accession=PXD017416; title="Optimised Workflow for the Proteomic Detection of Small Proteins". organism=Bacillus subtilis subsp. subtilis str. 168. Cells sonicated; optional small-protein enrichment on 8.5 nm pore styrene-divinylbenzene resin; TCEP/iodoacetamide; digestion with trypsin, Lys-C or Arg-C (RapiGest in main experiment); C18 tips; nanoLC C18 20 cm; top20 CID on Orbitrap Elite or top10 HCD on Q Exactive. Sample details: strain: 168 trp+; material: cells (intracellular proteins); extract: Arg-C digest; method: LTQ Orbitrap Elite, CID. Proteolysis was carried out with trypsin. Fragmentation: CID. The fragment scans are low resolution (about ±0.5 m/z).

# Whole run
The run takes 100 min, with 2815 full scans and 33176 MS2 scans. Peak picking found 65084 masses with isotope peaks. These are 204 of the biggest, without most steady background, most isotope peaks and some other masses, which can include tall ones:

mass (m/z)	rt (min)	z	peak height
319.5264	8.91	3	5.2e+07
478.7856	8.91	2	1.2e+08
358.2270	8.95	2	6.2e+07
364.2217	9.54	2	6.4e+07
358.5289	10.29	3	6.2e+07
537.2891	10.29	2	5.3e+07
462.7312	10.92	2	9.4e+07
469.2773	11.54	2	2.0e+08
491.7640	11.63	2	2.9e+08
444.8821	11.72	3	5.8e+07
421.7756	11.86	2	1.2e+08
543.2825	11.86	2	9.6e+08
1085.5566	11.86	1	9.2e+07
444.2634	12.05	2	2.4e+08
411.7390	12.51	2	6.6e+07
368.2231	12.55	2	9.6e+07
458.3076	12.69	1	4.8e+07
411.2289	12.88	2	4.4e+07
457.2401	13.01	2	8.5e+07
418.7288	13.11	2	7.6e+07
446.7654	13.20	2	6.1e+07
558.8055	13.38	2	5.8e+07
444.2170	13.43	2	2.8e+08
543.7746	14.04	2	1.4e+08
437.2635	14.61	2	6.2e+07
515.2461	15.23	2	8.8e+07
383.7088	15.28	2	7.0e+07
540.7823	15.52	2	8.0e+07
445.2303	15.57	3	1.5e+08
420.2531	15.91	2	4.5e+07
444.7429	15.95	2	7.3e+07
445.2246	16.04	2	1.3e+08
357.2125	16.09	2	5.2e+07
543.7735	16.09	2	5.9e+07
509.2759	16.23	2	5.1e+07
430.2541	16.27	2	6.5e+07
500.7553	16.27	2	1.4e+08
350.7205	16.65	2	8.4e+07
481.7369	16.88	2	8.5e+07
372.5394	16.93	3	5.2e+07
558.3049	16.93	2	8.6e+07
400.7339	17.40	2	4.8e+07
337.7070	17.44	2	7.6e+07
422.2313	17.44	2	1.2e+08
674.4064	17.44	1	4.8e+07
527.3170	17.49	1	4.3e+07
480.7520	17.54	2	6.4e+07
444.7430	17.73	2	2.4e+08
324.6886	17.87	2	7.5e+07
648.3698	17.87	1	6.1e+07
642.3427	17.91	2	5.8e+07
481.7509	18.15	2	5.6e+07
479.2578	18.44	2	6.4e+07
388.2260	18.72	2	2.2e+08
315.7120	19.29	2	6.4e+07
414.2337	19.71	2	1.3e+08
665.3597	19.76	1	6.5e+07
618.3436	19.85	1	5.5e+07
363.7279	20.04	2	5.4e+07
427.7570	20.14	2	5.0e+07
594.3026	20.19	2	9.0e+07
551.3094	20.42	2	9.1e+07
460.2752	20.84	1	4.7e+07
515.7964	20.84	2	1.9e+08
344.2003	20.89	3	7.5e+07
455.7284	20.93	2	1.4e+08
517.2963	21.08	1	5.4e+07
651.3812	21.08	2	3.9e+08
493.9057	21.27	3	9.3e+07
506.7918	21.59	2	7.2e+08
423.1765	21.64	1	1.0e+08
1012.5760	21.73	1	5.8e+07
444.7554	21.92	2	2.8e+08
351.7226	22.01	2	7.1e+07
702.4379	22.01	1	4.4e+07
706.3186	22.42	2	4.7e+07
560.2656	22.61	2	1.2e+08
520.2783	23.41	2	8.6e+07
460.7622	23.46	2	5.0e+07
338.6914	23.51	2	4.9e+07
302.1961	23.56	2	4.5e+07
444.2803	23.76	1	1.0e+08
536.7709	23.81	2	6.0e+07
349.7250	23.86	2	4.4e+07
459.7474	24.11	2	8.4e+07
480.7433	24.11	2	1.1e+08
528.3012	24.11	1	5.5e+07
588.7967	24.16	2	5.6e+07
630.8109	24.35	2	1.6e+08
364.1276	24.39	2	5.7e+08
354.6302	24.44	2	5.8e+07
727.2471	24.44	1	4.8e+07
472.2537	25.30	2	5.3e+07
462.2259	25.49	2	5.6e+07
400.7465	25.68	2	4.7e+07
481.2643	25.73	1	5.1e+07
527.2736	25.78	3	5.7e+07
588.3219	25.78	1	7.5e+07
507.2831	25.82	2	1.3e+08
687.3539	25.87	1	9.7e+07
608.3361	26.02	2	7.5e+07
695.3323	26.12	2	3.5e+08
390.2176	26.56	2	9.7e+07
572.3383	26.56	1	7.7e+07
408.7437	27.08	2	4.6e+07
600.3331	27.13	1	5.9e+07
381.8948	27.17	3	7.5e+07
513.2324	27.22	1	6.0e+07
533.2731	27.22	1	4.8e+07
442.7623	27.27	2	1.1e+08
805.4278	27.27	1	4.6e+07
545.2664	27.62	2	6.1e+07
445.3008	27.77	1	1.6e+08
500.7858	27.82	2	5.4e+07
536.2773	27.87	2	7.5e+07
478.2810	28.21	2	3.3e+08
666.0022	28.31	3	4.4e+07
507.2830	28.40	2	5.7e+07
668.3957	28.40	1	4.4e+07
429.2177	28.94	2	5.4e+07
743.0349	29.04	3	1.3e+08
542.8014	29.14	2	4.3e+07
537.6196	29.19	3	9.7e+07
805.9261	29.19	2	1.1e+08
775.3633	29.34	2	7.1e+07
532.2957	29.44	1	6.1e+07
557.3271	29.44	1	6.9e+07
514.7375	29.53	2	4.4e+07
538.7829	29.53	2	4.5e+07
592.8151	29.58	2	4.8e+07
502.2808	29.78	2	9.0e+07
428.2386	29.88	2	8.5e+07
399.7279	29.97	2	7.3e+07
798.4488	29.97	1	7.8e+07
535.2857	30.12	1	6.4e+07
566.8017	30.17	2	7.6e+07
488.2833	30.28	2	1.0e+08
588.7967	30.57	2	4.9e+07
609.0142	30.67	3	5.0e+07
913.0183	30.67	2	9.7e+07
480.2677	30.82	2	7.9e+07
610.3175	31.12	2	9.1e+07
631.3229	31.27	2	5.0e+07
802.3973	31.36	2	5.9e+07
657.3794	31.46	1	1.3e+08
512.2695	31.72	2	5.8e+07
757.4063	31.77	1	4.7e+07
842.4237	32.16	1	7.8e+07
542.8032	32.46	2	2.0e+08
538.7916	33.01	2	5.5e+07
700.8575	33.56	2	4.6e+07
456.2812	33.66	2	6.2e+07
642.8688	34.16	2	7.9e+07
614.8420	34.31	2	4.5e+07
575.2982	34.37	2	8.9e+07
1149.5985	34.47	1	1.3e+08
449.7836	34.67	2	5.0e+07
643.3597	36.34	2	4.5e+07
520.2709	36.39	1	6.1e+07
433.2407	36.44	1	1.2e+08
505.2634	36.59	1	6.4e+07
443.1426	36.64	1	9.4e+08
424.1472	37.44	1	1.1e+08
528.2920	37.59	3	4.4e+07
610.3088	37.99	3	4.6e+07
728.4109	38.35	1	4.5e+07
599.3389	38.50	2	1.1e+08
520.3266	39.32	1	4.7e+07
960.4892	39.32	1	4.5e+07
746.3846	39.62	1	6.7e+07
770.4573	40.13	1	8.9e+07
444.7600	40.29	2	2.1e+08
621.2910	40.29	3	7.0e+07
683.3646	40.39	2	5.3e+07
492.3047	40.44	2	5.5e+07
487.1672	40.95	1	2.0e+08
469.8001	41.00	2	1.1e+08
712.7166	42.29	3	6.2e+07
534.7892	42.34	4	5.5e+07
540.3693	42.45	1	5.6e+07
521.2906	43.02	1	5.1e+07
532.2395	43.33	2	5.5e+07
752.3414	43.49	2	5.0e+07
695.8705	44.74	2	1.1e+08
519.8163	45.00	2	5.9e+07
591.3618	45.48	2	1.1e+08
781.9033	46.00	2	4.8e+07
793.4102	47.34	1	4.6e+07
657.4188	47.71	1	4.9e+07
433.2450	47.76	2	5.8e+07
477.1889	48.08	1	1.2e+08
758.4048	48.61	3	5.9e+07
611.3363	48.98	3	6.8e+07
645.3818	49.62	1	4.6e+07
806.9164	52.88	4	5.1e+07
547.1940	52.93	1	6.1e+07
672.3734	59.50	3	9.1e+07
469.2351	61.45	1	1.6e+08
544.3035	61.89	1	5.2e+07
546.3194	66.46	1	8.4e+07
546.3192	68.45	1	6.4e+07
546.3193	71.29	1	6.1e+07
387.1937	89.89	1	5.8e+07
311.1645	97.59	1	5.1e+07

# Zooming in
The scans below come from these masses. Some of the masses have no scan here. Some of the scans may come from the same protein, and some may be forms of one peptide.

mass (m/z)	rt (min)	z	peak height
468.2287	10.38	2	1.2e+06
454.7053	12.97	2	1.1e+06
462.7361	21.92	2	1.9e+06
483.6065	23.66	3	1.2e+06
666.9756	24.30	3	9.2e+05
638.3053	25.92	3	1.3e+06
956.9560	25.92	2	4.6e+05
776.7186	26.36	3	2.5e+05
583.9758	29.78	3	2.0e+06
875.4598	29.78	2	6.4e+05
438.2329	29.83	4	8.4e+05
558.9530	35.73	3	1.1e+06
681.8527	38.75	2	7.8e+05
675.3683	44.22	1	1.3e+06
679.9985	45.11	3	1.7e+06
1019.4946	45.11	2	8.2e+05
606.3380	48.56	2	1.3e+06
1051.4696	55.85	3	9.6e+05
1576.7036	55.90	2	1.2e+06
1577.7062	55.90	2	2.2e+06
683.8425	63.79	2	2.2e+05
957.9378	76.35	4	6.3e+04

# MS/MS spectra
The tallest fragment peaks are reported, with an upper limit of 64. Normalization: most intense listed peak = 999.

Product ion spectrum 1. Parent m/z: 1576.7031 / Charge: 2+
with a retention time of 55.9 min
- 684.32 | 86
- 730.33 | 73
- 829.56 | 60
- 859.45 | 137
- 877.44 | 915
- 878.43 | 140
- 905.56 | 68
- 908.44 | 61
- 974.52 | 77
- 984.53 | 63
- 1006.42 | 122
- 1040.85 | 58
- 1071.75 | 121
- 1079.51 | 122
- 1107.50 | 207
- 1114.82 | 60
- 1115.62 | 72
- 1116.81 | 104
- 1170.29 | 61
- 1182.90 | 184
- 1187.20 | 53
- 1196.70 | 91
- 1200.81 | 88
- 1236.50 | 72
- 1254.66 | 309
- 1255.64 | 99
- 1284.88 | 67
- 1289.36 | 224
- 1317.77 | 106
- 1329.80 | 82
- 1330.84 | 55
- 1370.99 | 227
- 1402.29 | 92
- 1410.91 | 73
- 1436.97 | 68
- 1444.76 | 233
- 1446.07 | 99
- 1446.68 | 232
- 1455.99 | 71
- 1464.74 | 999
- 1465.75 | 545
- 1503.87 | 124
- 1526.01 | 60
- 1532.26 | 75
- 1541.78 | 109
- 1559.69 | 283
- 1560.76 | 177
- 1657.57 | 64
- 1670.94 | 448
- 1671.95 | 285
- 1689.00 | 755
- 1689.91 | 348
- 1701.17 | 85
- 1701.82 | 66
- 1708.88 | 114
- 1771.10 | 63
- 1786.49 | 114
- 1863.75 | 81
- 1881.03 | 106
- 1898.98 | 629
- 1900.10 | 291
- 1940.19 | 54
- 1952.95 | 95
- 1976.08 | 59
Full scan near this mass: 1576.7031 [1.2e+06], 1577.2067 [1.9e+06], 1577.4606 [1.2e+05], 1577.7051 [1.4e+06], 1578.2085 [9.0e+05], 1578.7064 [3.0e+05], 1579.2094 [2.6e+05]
Explained peaks: 877.44 y8 | 1006.42 y9 +E | 1107.50 y10 +T | 1254.66 y11 +F | 1464.74 y13 +PL | 1708.88 y15 +DE | 1952.95 y17 +ED | 1289.36 y22++ | 1370.99 y23++ +Y | 1455.99 y25++ +GI | 829.56 b7 | 1071.75 b9 +EL | 1200.81 b10 +E | 1329.80 b11 +E | 1444.76 b12 +D | 1559.69 b13 +D | 1689.00 b14 +E | 1898.98 b16 +PL | 1187.20 b20++ | 1402.29 b24++ | 859.45 y8-H2O | 1236.50 y11-H2O | 1182.90 b10-H2O | 1541.78 b13-H2O | 1670.94 b14-H2O | 1881.03 b16-H2O | 1446.68 y13-H2O or y25-H2O++ | 878.43 y8 isotope | 1255.64 y11 isotope | 1330.84 b11 isotope | 1465.75 y13 isotope | 1560.76 b13 isotope | 1671.95 b14-H2O isotope | 1689.91 b14 isotope | 1900.10 b16 isotope
Peptide call: ELGIYPRELEEDDEPLFTEPETAESDE
Certainty: 0.99
From: Transcription termination/antitermination protein NusA (nusA, P32727)

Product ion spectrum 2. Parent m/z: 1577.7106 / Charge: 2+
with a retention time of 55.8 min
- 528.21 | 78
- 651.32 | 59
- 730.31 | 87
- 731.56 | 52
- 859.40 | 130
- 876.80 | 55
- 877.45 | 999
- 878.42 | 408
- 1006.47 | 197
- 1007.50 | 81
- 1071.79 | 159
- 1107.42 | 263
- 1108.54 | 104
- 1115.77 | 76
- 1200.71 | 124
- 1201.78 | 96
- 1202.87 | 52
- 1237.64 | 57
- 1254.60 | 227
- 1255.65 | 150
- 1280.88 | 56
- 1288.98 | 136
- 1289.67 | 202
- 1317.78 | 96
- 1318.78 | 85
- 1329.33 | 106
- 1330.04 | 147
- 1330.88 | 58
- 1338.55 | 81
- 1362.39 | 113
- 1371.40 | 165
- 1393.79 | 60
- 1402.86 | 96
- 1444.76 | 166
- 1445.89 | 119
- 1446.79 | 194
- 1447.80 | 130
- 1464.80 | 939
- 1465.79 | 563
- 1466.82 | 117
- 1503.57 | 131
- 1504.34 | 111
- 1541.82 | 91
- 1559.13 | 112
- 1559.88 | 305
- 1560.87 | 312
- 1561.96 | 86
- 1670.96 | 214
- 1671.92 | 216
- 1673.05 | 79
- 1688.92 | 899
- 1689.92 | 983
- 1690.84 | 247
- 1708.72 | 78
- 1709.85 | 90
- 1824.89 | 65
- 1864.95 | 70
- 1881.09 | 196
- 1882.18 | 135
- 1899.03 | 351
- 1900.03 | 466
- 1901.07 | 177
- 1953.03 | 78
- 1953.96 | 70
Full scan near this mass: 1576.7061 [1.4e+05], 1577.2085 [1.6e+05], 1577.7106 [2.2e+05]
Explained peaks: 651.32 y6 | 877.45 y8 +PE | 1006.47 y9 +E | 1107.42 y10 +T | 1254.60 y11 +F | 1464.80 y13 +PL | 1708.72 y15 +DE | 1953.03 y17 +ED | 1071.79 b9 | 1200.71 b10 +E | 1444.76 b12 +ED | 1559.88 b13 +D | 1688.92 b14 +E | 1899.03 b16 +PL | 859.40 y8-H2O | 1237.64 y11-NH3 | 1541.82 b13-H2O | 1670.96 b14-H2O | 1881.09 b16-H2O | 1446.79 y13-H2O or y25-H2O++ | 1503.57 b26++ or y26-H2O++ | 878.42 y8 isotope | 1007.50 y9 isotope | 1108.54 y10 isotope | 1201.78 b10 isotope | 1255.65 y11 isotope | 1445.89 b12 isotope | 1465.79 y13 isotope | 1560.87 b13 isotope | 1671.92 b14-H2O isotope | 1689.92 b14 isotope | 1709.85 y15 isotope | 1882.18 b16-H2O isotope | 1900.03 b16 isotope | 1953.96 y17 isotope
Peptide call: ELGIYPRELEEDDEPLFTEPETAESDE via the M+2 peak
Certainty: 0.99
From: Transcription termination/antitermination protein NusA (nusA, P32727)

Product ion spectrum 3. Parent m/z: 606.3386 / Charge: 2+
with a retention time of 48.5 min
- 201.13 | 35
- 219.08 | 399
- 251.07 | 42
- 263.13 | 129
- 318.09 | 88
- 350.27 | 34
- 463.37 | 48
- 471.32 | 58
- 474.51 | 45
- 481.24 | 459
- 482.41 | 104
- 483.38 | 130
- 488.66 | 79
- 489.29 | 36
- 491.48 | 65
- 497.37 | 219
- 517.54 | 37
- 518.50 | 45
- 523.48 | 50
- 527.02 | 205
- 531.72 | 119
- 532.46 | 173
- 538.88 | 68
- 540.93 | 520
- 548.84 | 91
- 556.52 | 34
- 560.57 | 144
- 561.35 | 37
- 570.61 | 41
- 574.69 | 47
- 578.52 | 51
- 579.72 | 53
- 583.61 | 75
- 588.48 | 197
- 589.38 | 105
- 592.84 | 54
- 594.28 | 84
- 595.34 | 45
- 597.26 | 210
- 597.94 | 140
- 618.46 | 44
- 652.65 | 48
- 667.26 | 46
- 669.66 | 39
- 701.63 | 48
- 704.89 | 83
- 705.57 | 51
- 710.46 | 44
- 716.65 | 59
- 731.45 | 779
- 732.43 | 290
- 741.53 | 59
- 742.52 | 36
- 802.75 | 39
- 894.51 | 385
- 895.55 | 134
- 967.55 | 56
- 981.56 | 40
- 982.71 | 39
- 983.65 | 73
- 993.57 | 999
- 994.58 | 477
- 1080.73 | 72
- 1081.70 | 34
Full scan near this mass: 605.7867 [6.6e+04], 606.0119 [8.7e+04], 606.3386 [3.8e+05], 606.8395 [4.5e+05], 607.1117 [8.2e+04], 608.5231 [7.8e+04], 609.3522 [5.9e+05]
Explained peaks: 219.08 y2 +SL | 318.09 y3 +V | 481.24 y4 +Y | 594.28 y5 +I | 741.53 y6 +F | 983.65 y8 +NK | 471.32 b4 | 618.46 b5 +F | 731.45 b6 +I | 894.51 b7 +Y | 993.57 b8 +V | 497.37 b8++ | 463.37 y4-H2O | 483.38 y8-H2O++ | 540.93 b9++ or y9-H2O++ | 597.26 precursor-H2O++ | 482.41 y4 isotope | 732.43 b6 isotope | 742.52 y6 isotope | 895.55 b7 isotope | 994.58 b8 isotope
Peptide call: LDNKFIYVSL
Certainty: 0.99
From: Transcription termination/antitermination protein NusA (nusA, P32727)

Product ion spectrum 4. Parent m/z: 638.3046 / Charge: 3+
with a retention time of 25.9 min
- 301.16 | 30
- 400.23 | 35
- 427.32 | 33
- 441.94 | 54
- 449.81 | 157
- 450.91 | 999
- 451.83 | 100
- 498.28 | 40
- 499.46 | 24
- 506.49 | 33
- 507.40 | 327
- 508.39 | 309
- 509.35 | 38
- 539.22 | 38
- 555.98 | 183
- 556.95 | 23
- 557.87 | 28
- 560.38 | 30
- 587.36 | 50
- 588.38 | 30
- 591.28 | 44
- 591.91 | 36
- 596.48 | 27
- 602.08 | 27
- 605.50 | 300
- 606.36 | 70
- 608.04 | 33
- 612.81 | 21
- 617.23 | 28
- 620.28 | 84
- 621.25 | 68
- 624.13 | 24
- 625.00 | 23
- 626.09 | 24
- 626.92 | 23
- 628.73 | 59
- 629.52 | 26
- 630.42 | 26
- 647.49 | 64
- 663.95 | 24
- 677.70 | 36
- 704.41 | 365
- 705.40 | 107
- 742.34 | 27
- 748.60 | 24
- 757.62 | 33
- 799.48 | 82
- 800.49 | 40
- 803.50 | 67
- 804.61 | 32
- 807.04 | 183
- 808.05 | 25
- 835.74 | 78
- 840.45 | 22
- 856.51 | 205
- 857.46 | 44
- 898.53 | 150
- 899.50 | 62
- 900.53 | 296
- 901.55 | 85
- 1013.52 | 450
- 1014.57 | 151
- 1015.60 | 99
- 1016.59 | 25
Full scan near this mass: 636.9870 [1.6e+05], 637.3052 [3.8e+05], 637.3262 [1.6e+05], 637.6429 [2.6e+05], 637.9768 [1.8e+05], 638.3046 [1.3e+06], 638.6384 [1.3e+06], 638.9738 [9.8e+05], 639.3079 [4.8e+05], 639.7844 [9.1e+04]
Explained peaks: 560.38 y5 | 647.49 y6 +S | 704.41 y7 +G | 803.50 y8 +V | 900.53 y9 +P | 450.91 y9++ | 557.87 y11++ +VD | 663.95 y13++ +PD | 587.36 b5 | 799.48 b7 +PD | 898.53 b8 +V | 449.81 b8++ | 1013.52 b9 +D | 507.40 b9++ | 555.98 b10++ +P | 605.50 b11++ +V | 807.04 b15++ | 705.40 y7 isotope | 800.49 b7 isotope | 804.61 y8 isotope | 899.50 b8 isotope | 901.55 y9 isotope | 1014.57 b9 isotope
Peptide call: VRTDDPDVDPVGSC(cam)VGPK
Certainty: 0.99
From: Transcription termination/antitermination protein NusA (nusA, P32727)

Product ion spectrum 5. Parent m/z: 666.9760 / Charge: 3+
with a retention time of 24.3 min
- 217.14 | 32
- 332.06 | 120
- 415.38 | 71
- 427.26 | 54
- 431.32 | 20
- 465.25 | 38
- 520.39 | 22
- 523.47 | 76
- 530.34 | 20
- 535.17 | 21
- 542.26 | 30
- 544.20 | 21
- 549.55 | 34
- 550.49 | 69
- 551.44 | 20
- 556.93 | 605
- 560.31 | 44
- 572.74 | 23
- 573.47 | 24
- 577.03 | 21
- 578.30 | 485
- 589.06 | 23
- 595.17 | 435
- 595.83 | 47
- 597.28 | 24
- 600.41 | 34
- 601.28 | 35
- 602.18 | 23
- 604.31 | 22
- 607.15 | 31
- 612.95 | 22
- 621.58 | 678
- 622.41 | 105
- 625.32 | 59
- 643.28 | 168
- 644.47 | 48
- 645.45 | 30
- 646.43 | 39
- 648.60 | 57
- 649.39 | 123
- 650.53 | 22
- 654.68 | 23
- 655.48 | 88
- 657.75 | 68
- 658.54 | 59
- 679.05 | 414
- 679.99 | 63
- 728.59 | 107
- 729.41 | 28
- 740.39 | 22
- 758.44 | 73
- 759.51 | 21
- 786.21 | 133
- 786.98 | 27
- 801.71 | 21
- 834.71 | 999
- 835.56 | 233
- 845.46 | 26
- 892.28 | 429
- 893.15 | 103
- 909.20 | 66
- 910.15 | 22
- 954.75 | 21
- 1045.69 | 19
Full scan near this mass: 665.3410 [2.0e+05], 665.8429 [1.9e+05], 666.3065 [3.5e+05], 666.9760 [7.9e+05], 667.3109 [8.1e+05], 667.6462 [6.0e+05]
Explained peaks: 1045.69 y10 | 523.47 y10++ | 621.58 y12++ +PV | 679.05 y13++ +D | 728.59 y14++ +V | 786.21 y15++ +D | 834.71 y16++ +P | 556.93 y16+++ | 892.28 y17++ +D | 595.17 y17+++ | 217.14 b2 +TD | 332.06 b3 +D | 544.20 b5 +PD | 643.28 b6 +V | 758.44 b7 +D | 740.39 b7-H2O | 644.47 b6 isotope | 759.51 b7 isotope
Peptide call: TDDPDVDPVGSC(cam)VGPKGQR
Certainty: 0.90
From: Transcription termination/antitermination protein NusA (nusA, P32727)

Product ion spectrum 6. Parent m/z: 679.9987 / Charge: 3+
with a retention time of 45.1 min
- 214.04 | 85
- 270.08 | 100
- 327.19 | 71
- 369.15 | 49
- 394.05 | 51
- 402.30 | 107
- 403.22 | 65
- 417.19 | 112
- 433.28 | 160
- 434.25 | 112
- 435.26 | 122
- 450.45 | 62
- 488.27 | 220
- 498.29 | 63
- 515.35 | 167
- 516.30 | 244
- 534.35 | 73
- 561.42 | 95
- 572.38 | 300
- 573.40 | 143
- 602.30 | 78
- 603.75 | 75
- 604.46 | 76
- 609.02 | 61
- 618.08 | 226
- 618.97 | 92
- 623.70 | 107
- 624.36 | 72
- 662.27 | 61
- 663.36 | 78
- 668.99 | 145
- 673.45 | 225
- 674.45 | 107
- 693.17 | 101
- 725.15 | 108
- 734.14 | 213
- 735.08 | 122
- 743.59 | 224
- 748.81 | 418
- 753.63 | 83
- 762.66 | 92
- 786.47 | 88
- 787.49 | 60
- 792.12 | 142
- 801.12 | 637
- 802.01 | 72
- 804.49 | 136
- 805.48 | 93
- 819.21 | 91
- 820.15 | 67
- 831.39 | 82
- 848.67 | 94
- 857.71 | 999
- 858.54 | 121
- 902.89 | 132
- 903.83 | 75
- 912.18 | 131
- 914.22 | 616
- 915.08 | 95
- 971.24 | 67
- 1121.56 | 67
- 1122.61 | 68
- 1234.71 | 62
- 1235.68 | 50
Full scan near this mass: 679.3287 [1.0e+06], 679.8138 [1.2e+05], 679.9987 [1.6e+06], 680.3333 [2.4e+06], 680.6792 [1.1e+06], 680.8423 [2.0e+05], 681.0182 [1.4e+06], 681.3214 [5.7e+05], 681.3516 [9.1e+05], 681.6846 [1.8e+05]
Explained peaks: 402.30 y3 +VQR | 515.35 y4 +I | 572.38 y5 +G | 673.45 y6 +T | 804.49 y7 +M | 1121.56 b9 | 561.42 b9++ | 1234.71 b10 +I | 618.08 b10++ | 734.14 b12++ +MT | 762.66 b13++ +G | 819.21 b14++ +I | 498.29 y4-NH3 | 786.47 y7-H2O | 450.45 y8-H2O++ | 573.40 y5 isotope | 674.45 y6 isotope | 1235.68 b10 isotope
Peptide call: SEFIDREEDIMTGIVQR
Certainty: 0.99
From: Transcription termination/antitermination protein NusA (nusA, P32727)

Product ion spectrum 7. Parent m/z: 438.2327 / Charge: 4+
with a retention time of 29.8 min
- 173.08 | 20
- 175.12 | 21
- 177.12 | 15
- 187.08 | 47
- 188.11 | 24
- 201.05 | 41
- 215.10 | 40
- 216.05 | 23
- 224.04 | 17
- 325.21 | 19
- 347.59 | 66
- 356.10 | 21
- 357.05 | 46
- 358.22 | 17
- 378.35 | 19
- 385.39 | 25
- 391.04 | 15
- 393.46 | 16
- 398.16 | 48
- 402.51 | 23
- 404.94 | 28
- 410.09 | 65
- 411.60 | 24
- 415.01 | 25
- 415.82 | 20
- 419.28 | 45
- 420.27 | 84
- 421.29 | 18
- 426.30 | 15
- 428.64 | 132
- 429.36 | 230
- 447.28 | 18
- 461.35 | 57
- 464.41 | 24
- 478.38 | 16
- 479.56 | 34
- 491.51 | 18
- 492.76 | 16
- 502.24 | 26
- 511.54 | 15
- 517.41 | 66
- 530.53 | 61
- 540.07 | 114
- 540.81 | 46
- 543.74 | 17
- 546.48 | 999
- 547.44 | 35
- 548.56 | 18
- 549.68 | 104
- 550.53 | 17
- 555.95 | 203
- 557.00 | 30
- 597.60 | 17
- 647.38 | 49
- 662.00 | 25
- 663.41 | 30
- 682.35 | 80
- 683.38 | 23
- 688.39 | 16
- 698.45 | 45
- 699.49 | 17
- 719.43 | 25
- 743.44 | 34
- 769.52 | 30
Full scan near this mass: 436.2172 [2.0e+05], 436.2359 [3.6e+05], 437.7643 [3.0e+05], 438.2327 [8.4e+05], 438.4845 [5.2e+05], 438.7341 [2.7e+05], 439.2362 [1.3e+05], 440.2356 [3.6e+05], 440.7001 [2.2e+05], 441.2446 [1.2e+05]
Explained peaks: 682.35 y6 | 546.48 y14+++ | 201.05 b2 +LS | 461.35 b8++ | 173.08 a2 | 540.07 b14+++ or b5-NH3 | 683.38 y6 isotope
Peptide call: LSNLEKHVFGSKLYD
Certainty: 0.99
From: Cell cycle protein GpsB (gpsB, P0CI74)

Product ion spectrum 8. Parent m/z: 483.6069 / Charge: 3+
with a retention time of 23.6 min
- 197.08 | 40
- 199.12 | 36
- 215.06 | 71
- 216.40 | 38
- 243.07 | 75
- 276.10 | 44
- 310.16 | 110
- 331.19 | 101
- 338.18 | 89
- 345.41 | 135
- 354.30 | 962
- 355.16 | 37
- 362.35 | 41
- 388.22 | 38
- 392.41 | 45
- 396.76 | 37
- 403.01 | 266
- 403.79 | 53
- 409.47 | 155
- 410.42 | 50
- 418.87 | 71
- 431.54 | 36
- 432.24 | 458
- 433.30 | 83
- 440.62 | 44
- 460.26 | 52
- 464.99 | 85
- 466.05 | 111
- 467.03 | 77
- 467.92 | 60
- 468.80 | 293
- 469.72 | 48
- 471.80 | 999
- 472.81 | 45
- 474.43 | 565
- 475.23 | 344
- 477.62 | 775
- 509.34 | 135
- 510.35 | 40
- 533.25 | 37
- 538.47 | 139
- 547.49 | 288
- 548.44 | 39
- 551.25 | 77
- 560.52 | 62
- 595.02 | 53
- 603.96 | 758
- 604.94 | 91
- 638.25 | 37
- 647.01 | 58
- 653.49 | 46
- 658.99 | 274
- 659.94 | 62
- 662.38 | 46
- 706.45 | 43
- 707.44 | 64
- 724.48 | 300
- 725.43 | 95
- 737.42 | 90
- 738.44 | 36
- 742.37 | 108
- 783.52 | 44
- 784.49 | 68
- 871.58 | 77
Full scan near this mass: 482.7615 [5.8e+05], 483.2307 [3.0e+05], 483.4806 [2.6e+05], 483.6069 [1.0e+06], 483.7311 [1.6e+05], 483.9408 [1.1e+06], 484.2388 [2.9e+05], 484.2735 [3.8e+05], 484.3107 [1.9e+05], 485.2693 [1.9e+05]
Explained peaks: 331.19 y3 +GVR | 432.24 y4 +T | 707.44 y6 +FK | 354.30 y6++ | 418.87 y7++ +E | 547.49 y9++ +EK | 603.96 y10++ +L | 403.01 y10+++ | 243.07 b2 +EI | 742.37 b6 | 509.34 b8++ +FK | 345.41 y6-H2O++ | 538.47 y9-H2O++ | 338.18 b3-H2O | 215.06 a2 | 477.62 precursor-H2O+++ | 433.30 y4 isotope
Peptide call: EILEKEFKTGVR
Certainty: 0.99
From: Cell cycle protein GpsB (gpsB, P0CI74)

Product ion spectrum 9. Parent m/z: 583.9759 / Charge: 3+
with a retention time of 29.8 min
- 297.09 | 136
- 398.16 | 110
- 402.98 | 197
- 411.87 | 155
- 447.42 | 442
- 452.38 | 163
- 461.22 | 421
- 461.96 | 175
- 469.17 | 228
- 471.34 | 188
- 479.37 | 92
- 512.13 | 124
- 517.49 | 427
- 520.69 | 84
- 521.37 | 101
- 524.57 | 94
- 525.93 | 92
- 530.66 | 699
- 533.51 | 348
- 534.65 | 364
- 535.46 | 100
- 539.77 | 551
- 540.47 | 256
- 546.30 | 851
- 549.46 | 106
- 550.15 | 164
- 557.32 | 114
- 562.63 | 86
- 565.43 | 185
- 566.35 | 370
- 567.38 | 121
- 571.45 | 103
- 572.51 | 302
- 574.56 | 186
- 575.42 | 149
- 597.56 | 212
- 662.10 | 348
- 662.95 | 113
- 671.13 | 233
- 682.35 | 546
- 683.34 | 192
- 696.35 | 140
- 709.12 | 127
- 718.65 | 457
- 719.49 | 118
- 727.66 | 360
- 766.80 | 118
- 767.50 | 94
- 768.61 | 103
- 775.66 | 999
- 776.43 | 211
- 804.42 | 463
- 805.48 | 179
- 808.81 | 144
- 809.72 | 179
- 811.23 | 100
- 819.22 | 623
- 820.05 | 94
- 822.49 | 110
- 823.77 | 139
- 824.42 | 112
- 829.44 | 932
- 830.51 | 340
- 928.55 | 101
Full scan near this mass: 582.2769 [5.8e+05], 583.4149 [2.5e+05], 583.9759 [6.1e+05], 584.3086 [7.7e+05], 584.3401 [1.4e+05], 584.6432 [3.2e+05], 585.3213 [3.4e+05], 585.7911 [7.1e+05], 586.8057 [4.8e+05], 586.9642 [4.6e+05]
The same neutral mass as scan 7, in a different charge state and at about the same time. Shared peaks include scan 7's b8++, y6 and y14+++.
Explained peaks: 297.09 y2 +YD | 682.35 y6 | 829.44 y7 +F | 928.55 y8 +V | 533.51 y9++ +H | 597.56 y10++ +K | 662.10 y11++ +E | 718.65 y12++ +L | 775.66 y13++ +N | 517.49 y13+++ | 819.22 y14++ +S | 546.30 y14+++ | 557.32 b5 | 822.49 b7 +KH | 411.87 b7++ | 461.22 b8++ +V | 534.65 b9++ +F | 671.13 b12++ +GSK | 727.66 b13++ +L | 539.77 b14+++ +Y | 683.34 y6 isotope | 830.51 y7 isotope
Peptide call: LSNLEKHVFGSKLYD
Certainty: 0.99
From: Cell cycle protein GpsB (gpsB, P0CI74)

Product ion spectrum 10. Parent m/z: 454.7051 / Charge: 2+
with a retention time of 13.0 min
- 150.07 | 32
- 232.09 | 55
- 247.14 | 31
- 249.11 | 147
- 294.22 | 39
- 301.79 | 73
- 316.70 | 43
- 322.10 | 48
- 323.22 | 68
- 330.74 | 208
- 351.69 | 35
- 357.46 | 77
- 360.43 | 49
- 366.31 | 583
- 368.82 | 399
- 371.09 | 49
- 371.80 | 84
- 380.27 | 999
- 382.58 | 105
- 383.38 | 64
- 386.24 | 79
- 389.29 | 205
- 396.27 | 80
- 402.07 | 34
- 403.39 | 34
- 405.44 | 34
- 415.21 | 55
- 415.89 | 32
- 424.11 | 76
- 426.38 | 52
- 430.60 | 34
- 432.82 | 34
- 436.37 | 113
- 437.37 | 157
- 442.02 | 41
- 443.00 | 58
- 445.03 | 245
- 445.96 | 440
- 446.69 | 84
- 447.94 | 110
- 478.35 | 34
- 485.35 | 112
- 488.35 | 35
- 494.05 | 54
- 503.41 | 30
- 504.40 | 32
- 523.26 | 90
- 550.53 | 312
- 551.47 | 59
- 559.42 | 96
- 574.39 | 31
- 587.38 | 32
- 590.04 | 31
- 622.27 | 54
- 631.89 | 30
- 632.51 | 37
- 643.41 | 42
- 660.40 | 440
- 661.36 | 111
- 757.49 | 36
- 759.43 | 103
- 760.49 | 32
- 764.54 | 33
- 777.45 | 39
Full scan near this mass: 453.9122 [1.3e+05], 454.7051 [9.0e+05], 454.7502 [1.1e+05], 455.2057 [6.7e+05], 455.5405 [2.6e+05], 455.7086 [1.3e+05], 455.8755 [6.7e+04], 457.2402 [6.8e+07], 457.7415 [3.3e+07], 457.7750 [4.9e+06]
Explained peaks: 150.07 y1 +M | 249.11 y2 +V | 386.24 y3 +H | 485.35 y4 +V | 622.27 y5 +H | 368.82 y6++ +N | 424.11 b4 | 523.26 b5 +V | 660.40 b6 +H | 330.74 b6++ | 759.43 b7 +V | 380.27 b7++ | 445.96 precursor-H2O++ | 446.69 precursor-NH3++ | 661.36 b6 isotope | 760.49 b7 isotope
Peptide call: GDNHVHVM
Certainty: 0.99
From: UPF0111 protein YkaA (ykaA, O34454)

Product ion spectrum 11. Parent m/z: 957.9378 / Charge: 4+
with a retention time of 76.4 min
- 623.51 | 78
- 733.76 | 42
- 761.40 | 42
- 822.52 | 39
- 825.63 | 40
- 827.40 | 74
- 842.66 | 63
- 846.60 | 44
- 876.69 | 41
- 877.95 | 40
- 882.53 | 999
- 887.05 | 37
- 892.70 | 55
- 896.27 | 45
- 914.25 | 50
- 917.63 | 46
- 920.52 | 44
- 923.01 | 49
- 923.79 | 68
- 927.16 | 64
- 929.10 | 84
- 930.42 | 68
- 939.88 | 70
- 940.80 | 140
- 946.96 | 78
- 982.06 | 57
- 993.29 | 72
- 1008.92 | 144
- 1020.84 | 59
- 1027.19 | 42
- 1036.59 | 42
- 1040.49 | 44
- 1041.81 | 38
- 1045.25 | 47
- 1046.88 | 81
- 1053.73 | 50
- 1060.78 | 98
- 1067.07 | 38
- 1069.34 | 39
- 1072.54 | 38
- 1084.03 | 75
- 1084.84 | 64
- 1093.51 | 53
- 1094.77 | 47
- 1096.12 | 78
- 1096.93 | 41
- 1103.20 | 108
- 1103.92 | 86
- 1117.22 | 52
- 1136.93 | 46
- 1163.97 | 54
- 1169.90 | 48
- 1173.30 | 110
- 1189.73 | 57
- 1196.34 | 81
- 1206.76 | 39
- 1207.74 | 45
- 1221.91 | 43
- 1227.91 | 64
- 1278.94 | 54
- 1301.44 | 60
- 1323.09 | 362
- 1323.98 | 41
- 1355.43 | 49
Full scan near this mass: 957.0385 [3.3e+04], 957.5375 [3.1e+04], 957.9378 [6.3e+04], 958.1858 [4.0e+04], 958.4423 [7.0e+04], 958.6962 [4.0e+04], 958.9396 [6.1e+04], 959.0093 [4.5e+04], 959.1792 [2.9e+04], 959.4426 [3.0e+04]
Explained peaks: none
Peptide call: not identified

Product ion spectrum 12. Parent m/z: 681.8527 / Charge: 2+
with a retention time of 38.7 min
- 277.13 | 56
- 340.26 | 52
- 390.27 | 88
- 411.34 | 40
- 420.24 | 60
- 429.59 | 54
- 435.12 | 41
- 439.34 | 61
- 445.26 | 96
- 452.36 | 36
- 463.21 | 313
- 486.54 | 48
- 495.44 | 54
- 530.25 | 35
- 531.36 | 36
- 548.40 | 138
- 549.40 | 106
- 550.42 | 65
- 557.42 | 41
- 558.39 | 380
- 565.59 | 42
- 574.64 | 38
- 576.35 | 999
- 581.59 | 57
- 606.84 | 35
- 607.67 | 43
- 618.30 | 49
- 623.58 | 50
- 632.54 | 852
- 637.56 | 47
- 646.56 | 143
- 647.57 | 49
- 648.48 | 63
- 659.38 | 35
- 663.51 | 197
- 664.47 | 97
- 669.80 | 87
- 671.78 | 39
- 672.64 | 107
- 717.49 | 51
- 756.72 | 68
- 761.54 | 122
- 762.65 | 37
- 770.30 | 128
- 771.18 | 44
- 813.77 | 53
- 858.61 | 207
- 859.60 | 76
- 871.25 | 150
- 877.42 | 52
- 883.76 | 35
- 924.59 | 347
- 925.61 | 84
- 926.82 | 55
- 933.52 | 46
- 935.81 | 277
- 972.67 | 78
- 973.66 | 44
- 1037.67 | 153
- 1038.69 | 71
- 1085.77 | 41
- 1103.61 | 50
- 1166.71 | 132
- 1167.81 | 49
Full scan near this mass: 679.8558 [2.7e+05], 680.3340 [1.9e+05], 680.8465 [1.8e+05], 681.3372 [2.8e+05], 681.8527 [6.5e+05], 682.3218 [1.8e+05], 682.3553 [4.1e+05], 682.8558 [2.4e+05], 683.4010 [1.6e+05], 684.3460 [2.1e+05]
Explained peaks: 646.56 y6 | 761.54 y7 +D | 924.59 y8 +Y | 463.21 y8++ | 1037.67 y9 +I | 1166.71 y10 +E | 632.54 y11++ +P | 439.34 b4 | 717.49 b6 +YD | 1103.61 b10 | 411.34 a4 | 647.57 y6 isotope | 762.65 y7 isotope | 925.61 y8 isotope | 1038.69 y9 isotope | 1167.81 y10 isotope
Peptide call: VPEIYDGTVELK
Certainty: 0.90
From: Transcription termination/antitermination protein NusA (nusA, P32727)

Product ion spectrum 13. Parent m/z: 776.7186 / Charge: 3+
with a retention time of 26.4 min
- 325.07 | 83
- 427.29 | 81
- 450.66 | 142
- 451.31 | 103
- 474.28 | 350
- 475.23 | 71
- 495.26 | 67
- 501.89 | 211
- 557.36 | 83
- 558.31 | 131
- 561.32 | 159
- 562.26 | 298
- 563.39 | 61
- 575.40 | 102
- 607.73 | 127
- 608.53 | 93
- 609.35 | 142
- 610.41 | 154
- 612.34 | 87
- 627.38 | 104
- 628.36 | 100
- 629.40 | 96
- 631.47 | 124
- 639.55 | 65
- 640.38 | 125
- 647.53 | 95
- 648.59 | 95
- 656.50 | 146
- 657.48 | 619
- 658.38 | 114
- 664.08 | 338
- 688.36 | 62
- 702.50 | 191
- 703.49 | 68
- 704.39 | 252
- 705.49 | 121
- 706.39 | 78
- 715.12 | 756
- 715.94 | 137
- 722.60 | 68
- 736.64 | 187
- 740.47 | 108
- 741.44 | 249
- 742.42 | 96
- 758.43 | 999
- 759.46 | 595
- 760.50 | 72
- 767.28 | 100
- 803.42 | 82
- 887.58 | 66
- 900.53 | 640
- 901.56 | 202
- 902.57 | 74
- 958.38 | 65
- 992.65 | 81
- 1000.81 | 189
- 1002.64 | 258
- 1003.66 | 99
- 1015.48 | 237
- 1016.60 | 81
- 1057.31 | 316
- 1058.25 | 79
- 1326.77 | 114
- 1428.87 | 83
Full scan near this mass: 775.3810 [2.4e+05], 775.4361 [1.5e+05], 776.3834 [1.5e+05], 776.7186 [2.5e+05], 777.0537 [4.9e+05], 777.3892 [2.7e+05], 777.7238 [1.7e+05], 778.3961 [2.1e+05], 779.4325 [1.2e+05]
Against scan 4, the neutral mass is about 415.24 Da heavier. The peaks in common include scan 4's y6, y7, y8, y9 and y13++. Moved by the same mass, divided by the ion's charge: scan 4's b5 to 1002.64 (b9 here), b8++ to 657.48 (b12++ here), b9 to 1428.87 (b13 here), b9++ to 715.12 (b13++ here).
Explained peaks: 647.53 y6 | 704.39 y7 +G | 803.42 y8 +V | 900.53 y9 +P | 1015.48 y10 +D | 1326.77 y13 +PDV | 664.08 y13++ | 1000.81 y19++ | 1057.31 y20++ +I | 887.58 b8 | 1002.64 b9 +D | 501.89 b9++ | 607.73 b11++ +PD | 657.48 b12++ +V | 1428.87 b13 +D | 715.12 b13++ | 705.49 y7 isotope | 901.56 y9 isotope | 1003.66 b9 isotope | 1016.60 y10 isotope
Peptide call: SKISVRTDDPDVDPVGSC(cam)VGPK
Certainty: 0.90
From: Transcription termination/antitermination protein NusA (nusA, P32727)

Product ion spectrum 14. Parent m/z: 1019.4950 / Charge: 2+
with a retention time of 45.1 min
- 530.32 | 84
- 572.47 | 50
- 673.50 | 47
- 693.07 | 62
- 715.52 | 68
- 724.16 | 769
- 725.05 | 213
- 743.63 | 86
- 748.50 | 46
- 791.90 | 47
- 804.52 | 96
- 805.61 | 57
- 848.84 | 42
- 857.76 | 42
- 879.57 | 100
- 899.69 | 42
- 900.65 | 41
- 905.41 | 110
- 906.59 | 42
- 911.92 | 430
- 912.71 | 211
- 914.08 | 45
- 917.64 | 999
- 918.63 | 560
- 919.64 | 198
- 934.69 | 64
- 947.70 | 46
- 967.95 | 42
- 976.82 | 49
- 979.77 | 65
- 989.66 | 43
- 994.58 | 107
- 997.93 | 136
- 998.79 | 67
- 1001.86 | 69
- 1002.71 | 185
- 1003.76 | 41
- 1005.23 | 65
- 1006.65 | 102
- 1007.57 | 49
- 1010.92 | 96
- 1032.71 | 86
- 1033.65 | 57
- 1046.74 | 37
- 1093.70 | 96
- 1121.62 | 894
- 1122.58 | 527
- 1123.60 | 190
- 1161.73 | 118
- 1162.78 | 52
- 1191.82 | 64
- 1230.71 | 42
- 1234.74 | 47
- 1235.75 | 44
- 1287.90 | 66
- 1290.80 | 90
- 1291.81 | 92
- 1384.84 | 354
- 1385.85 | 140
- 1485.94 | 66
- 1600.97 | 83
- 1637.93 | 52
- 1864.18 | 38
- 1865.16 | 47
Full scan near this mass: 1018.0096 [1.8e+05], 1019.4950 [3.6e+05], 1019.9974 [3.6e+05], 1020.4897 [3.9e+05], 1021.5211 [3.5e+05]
Same neutral mass as scan 6, in a different charge state and at about the same time. Recurring here: that scan's b9, b10, y5, y6 and y7.
Explained peaks: 572.47 y5 | 673.50 y6 +T | 804.52 y7 +M | 917.64 y8 +I | 1032.71 y9 +D | 1161.73 y10 +E | 1290.80 y11 +E | 724.16 y12++ +R | 911.92 y15++ +FID | 748.50 b6 | 1006.65 b8 +EE | 1121.62 b9 +D | 1234.74 b10 +I | 899.69 y8-H2O | 989.66 b8-NH3 | 1093.70 a9 | 1010.92 precursor-H2O++ | 805.61 y7 isotope | 918.63 y8 isotope | 1007.57 b8 isotope | 1033.65 y9 isotope | 1122.58 b9 isotope | 1162.78 y10 isotope | 1235.75 b10 isotope | 1291.81 y11 isotope
Peptide call: SEFIDREEDIMTGIVQR
Certainty: 0.99
From: Transcription termination/antitermination protein NusA (nusA, P32727)

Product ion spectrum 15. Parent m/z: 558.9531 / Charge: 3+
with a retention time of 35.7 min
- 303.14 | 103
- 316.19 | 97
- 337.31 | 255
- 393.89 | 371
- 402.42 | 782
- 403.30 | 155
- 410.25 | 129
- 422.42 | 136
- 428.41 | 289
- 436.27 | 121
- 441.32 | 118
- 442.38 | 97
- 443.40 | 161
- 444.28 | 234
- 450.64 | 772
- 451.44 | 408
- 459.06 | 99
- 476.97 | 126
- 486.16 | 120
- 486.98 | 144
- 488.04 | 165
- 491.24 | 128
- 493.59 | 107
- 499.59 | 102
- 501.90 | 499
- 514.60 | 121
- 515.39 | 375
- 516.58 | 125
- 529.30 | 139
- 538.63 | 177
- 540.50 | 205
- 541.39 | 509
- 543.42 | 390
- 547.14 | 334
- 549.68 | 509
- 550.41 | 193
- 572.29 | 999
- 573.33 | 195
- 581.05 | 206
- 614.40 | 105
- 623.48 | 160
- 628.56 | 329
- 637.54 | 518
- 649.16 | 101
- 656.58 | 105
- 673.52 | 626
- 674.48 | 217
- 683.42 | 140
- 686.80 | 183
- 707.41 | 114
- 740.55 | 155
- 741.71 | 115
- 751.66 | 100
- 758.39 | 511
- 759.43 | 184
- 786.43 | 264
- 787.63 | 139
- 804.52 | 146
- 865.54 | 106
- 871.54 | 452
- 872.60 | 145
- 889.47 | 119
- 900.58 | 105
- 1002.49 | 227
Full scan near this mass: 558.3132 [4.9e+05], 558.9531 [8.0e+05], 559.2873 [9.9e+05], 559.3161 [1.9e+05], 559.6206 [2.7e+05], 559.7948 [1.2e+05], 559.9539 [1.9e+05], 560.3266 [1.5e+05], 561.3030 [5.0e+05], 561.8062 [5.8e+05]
Relative to scan 6, this peptide measures about 363.14 Da lighter. Shared peaks include scan 6's y3, y4, y5, y6 and y7. Shifted by that mass, divided by the ion's charge: scan 6's b9 to 758.39 (b6 here), b10 to 871.54 (b7 here), b10++ to 436.27 (b7++ here), b13++ to 581.05 (b10++ here), b14++ to 637.54 (b11++ here).
Explained peaks: 303.14 y2 +QR | 402.42 y3 +V | 515.39 y4 +I | 572.29 y5 +G | 673.52 y6 +T | 804.52 y7 +M | 758.39 b6 | 871.54 b7 +I | 436.27 b7++ | 1002.49 b8 +M | 501.90 b8++ | 581.05 b10++ +TG | 637.54 b11++ +I | 686.80 b12++ +V | 543.42 b9-H2O++ | 628.56 b11-H2O++ | 403.30 y3 isotope | 516.58 y4 isotope | 573.33 y5 isotope | 674.48 y6 isotope | 759.43 b6 isotope | 872.60 b7 isotope
Peptide call: IDREEDIMTGIVQR
Certainty: 0.99
From: Transcription termination/antitermination protein NusA (nusA, P32727)

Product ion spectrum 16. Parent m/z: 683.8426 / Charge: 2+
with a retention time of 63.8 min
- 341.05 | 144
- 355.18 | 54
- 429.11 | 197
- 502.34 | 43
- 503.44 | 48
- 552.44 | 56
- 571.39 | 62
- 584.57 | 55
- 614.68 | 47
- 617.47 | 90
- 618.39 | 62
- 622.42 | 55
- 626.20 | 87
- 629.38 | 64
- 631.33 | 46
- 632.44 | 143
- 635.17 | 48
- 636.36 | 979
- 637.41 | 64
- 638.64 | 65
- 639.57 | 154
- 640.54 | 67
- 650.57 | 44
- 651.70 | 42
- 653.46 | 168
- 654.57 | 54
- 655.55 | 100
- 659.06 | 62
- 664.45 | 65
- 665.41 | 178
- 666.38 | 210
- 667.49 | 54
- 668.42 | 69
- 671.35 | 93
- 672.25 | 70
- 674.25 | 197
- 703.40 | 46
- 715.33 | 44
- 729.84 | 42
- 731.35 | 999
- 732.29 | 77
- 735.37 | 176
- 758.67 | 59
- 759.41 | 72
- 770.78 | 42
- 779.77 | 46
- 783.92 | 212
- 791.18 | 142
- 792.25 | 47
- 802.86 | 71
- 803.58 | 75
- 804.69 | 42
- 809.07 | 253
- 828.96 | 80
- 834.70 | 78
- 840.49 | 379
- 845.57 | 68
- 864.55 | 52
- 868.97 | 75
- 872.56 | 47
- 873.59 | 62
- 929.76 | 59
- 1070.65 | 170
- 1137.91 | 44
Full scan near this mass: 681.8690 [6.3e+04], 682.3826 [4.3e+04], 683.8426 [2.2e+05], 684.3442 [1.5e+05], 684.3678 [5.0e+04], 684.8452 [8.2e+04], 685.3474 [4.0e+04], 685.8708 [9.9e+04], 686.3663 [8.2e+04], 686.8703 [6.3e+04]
Explained peaks: 636.36 y5 | 735.37 y6 +V | 864.55 y7 +E | 503.44 b4 | 632.44 b5 +E | 731.35 b6 +V | 1070.65 b9 +PEI | 637.41 y5 isotope | 732.29 b6 isotope
Peptide call: LFEIEVPEIYD
Certainty: 0.65
From: Transcription termination/antitermination protein NusA (nusA, P32727), if the peptide is right

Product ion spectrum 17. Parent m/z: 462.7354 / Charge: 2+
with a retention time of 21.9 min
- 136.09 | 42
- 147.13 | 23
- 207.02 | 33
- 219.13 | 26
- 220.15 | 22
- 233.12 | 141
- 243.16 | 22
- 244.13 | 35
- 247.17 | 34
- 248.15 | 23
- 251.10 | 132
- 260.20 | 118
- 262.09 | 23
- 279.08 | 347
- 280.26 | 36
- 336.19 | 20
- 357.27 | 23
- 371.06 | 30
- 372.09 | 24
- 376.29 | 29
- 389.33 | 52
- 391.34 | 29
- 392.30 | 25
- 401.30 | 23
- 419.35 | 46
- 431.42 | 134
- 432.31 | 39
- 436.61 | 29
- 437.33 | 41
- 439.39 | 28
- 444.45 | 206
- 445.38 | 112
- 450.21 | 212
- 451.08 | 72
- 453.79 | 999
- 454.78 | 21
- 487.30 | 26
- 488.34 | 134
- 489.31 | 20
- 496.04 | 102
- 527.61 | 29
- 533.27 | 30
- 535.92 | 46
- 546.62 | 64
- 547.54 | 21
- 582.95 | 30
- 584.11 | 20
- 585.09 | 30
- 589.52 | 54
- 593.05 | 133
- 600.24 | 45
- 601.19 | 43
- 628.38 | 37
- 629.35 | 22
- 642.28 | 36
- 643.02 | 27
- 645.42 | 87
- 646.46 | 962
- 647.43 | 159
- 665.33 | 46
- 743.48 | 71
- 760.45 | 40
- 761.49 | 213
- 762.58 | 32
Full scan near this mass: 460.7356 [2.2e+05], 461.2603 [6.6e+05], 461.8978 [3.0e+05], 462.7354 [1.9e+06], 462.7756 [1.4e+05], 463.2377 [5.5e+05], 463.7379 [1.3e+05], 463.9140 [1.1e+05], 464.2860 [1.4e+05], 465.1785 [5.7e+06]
Against scan 12, the neutral mass is about 438.23 Da lighter. Recurring here: that scan's y6 and y7. Shifted by that mass: that scan's b6 to 279.08 (b2 here), b10 to 665.33 (b6 here).
Explained peaks: 147.13 y1 +K | 260.20 y2 +L | 389.33 y3 +E | 488.34 y4 +V | 646.46 y6 +GT | 761.49 y7 +D | 279.08 b2 +YD | 336.19 b3 +G | 437.33 b4 +T | 665.33 b6 +VE | 628.38 y6-H2O | 743.48 y7-H2O | 760.45 b7-H2O | 251.10 a2 | 453.79 precursor-H2O++ | 489.31 y4 isotope | 647.43 y6 isotope | 762.58 y7 isotope
Peptide call: YDGTVELK
Certainty: 0.99
From: Transcription termination/antitermination protein NusA (nusA, P32727)

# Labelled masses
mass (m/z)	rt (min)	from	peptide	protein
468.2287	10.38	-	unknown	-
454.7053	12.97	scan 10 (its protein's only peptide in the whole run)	GDNHVHVM	ykaA (rests on one peptide)
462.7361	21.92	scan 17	YDGTVELK	nusA
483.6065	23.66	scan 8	EILEKEFKTGVR	gpsB
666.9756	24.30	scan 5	TDDPDVDPVGSC(cam)VGPKGQR	nusA
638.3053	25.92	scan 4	VRTDDPDVDPVGSC(cam)VGPK	nusA
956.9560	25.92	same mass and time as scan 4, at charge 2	VRTDDPDVDPVGSC(cam)VGPK	nusA
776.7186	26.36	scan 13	SKISVRTDDPDVDPVGSC(cam)VGPK	nusA
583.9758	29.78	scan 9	LSNLEKHVFGSKLYD	gpsB
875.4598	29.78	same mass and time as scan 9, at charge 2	LSNLEKHVFGSKLYD	gpsB
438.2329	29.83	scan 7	LSNLEKHVFGSKLYD	gpsB
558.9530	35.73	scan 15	IDREEDIMTGIVQR	nusA
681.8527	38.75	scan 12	VPEIYDGTVELK	nusA
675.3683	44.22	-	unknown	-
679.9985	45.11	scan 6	SEFIDREEDIMTGIVQR	nusA
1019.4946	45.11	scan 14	SEFIDREEDIMTGIVQR	nusA
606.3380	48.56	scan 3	LDNKFIYVSL	nusA
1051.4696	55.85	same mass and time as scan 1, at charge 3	ELGIYPRELEEDDEPLFTEPETAESDE	nusA
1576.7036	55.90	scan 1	ELGIYPRELEEDDEPLFTEPETAESDE	nusA
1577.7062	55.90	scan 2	ELGIYPRELEEDDEPLFTEPETAESDE via the M+2 peak	nusA
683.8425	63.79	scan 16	LFEIEVPEIYD (uncertain)	nusA, if the peptide is right
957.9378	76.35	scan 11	unknown	-

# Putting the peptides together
- Scans 1, 2, 3, 4, 5, 6, 12, 13, 14, 15 and 17: 9 peptides of Transcription termination/antitermination protein NusA (nusA, P32727). These scans cover residues 128-154, 212-223, 233-257 and 345-371 of its 371 residues. Scan 16 may belong here too.
- Scans 7, 8 and 9: 2 peptides of Cell cycle protein GpsB (gpsB, P0CI74). These scans cover residues 12-23 and 84-98 of its 98 residues.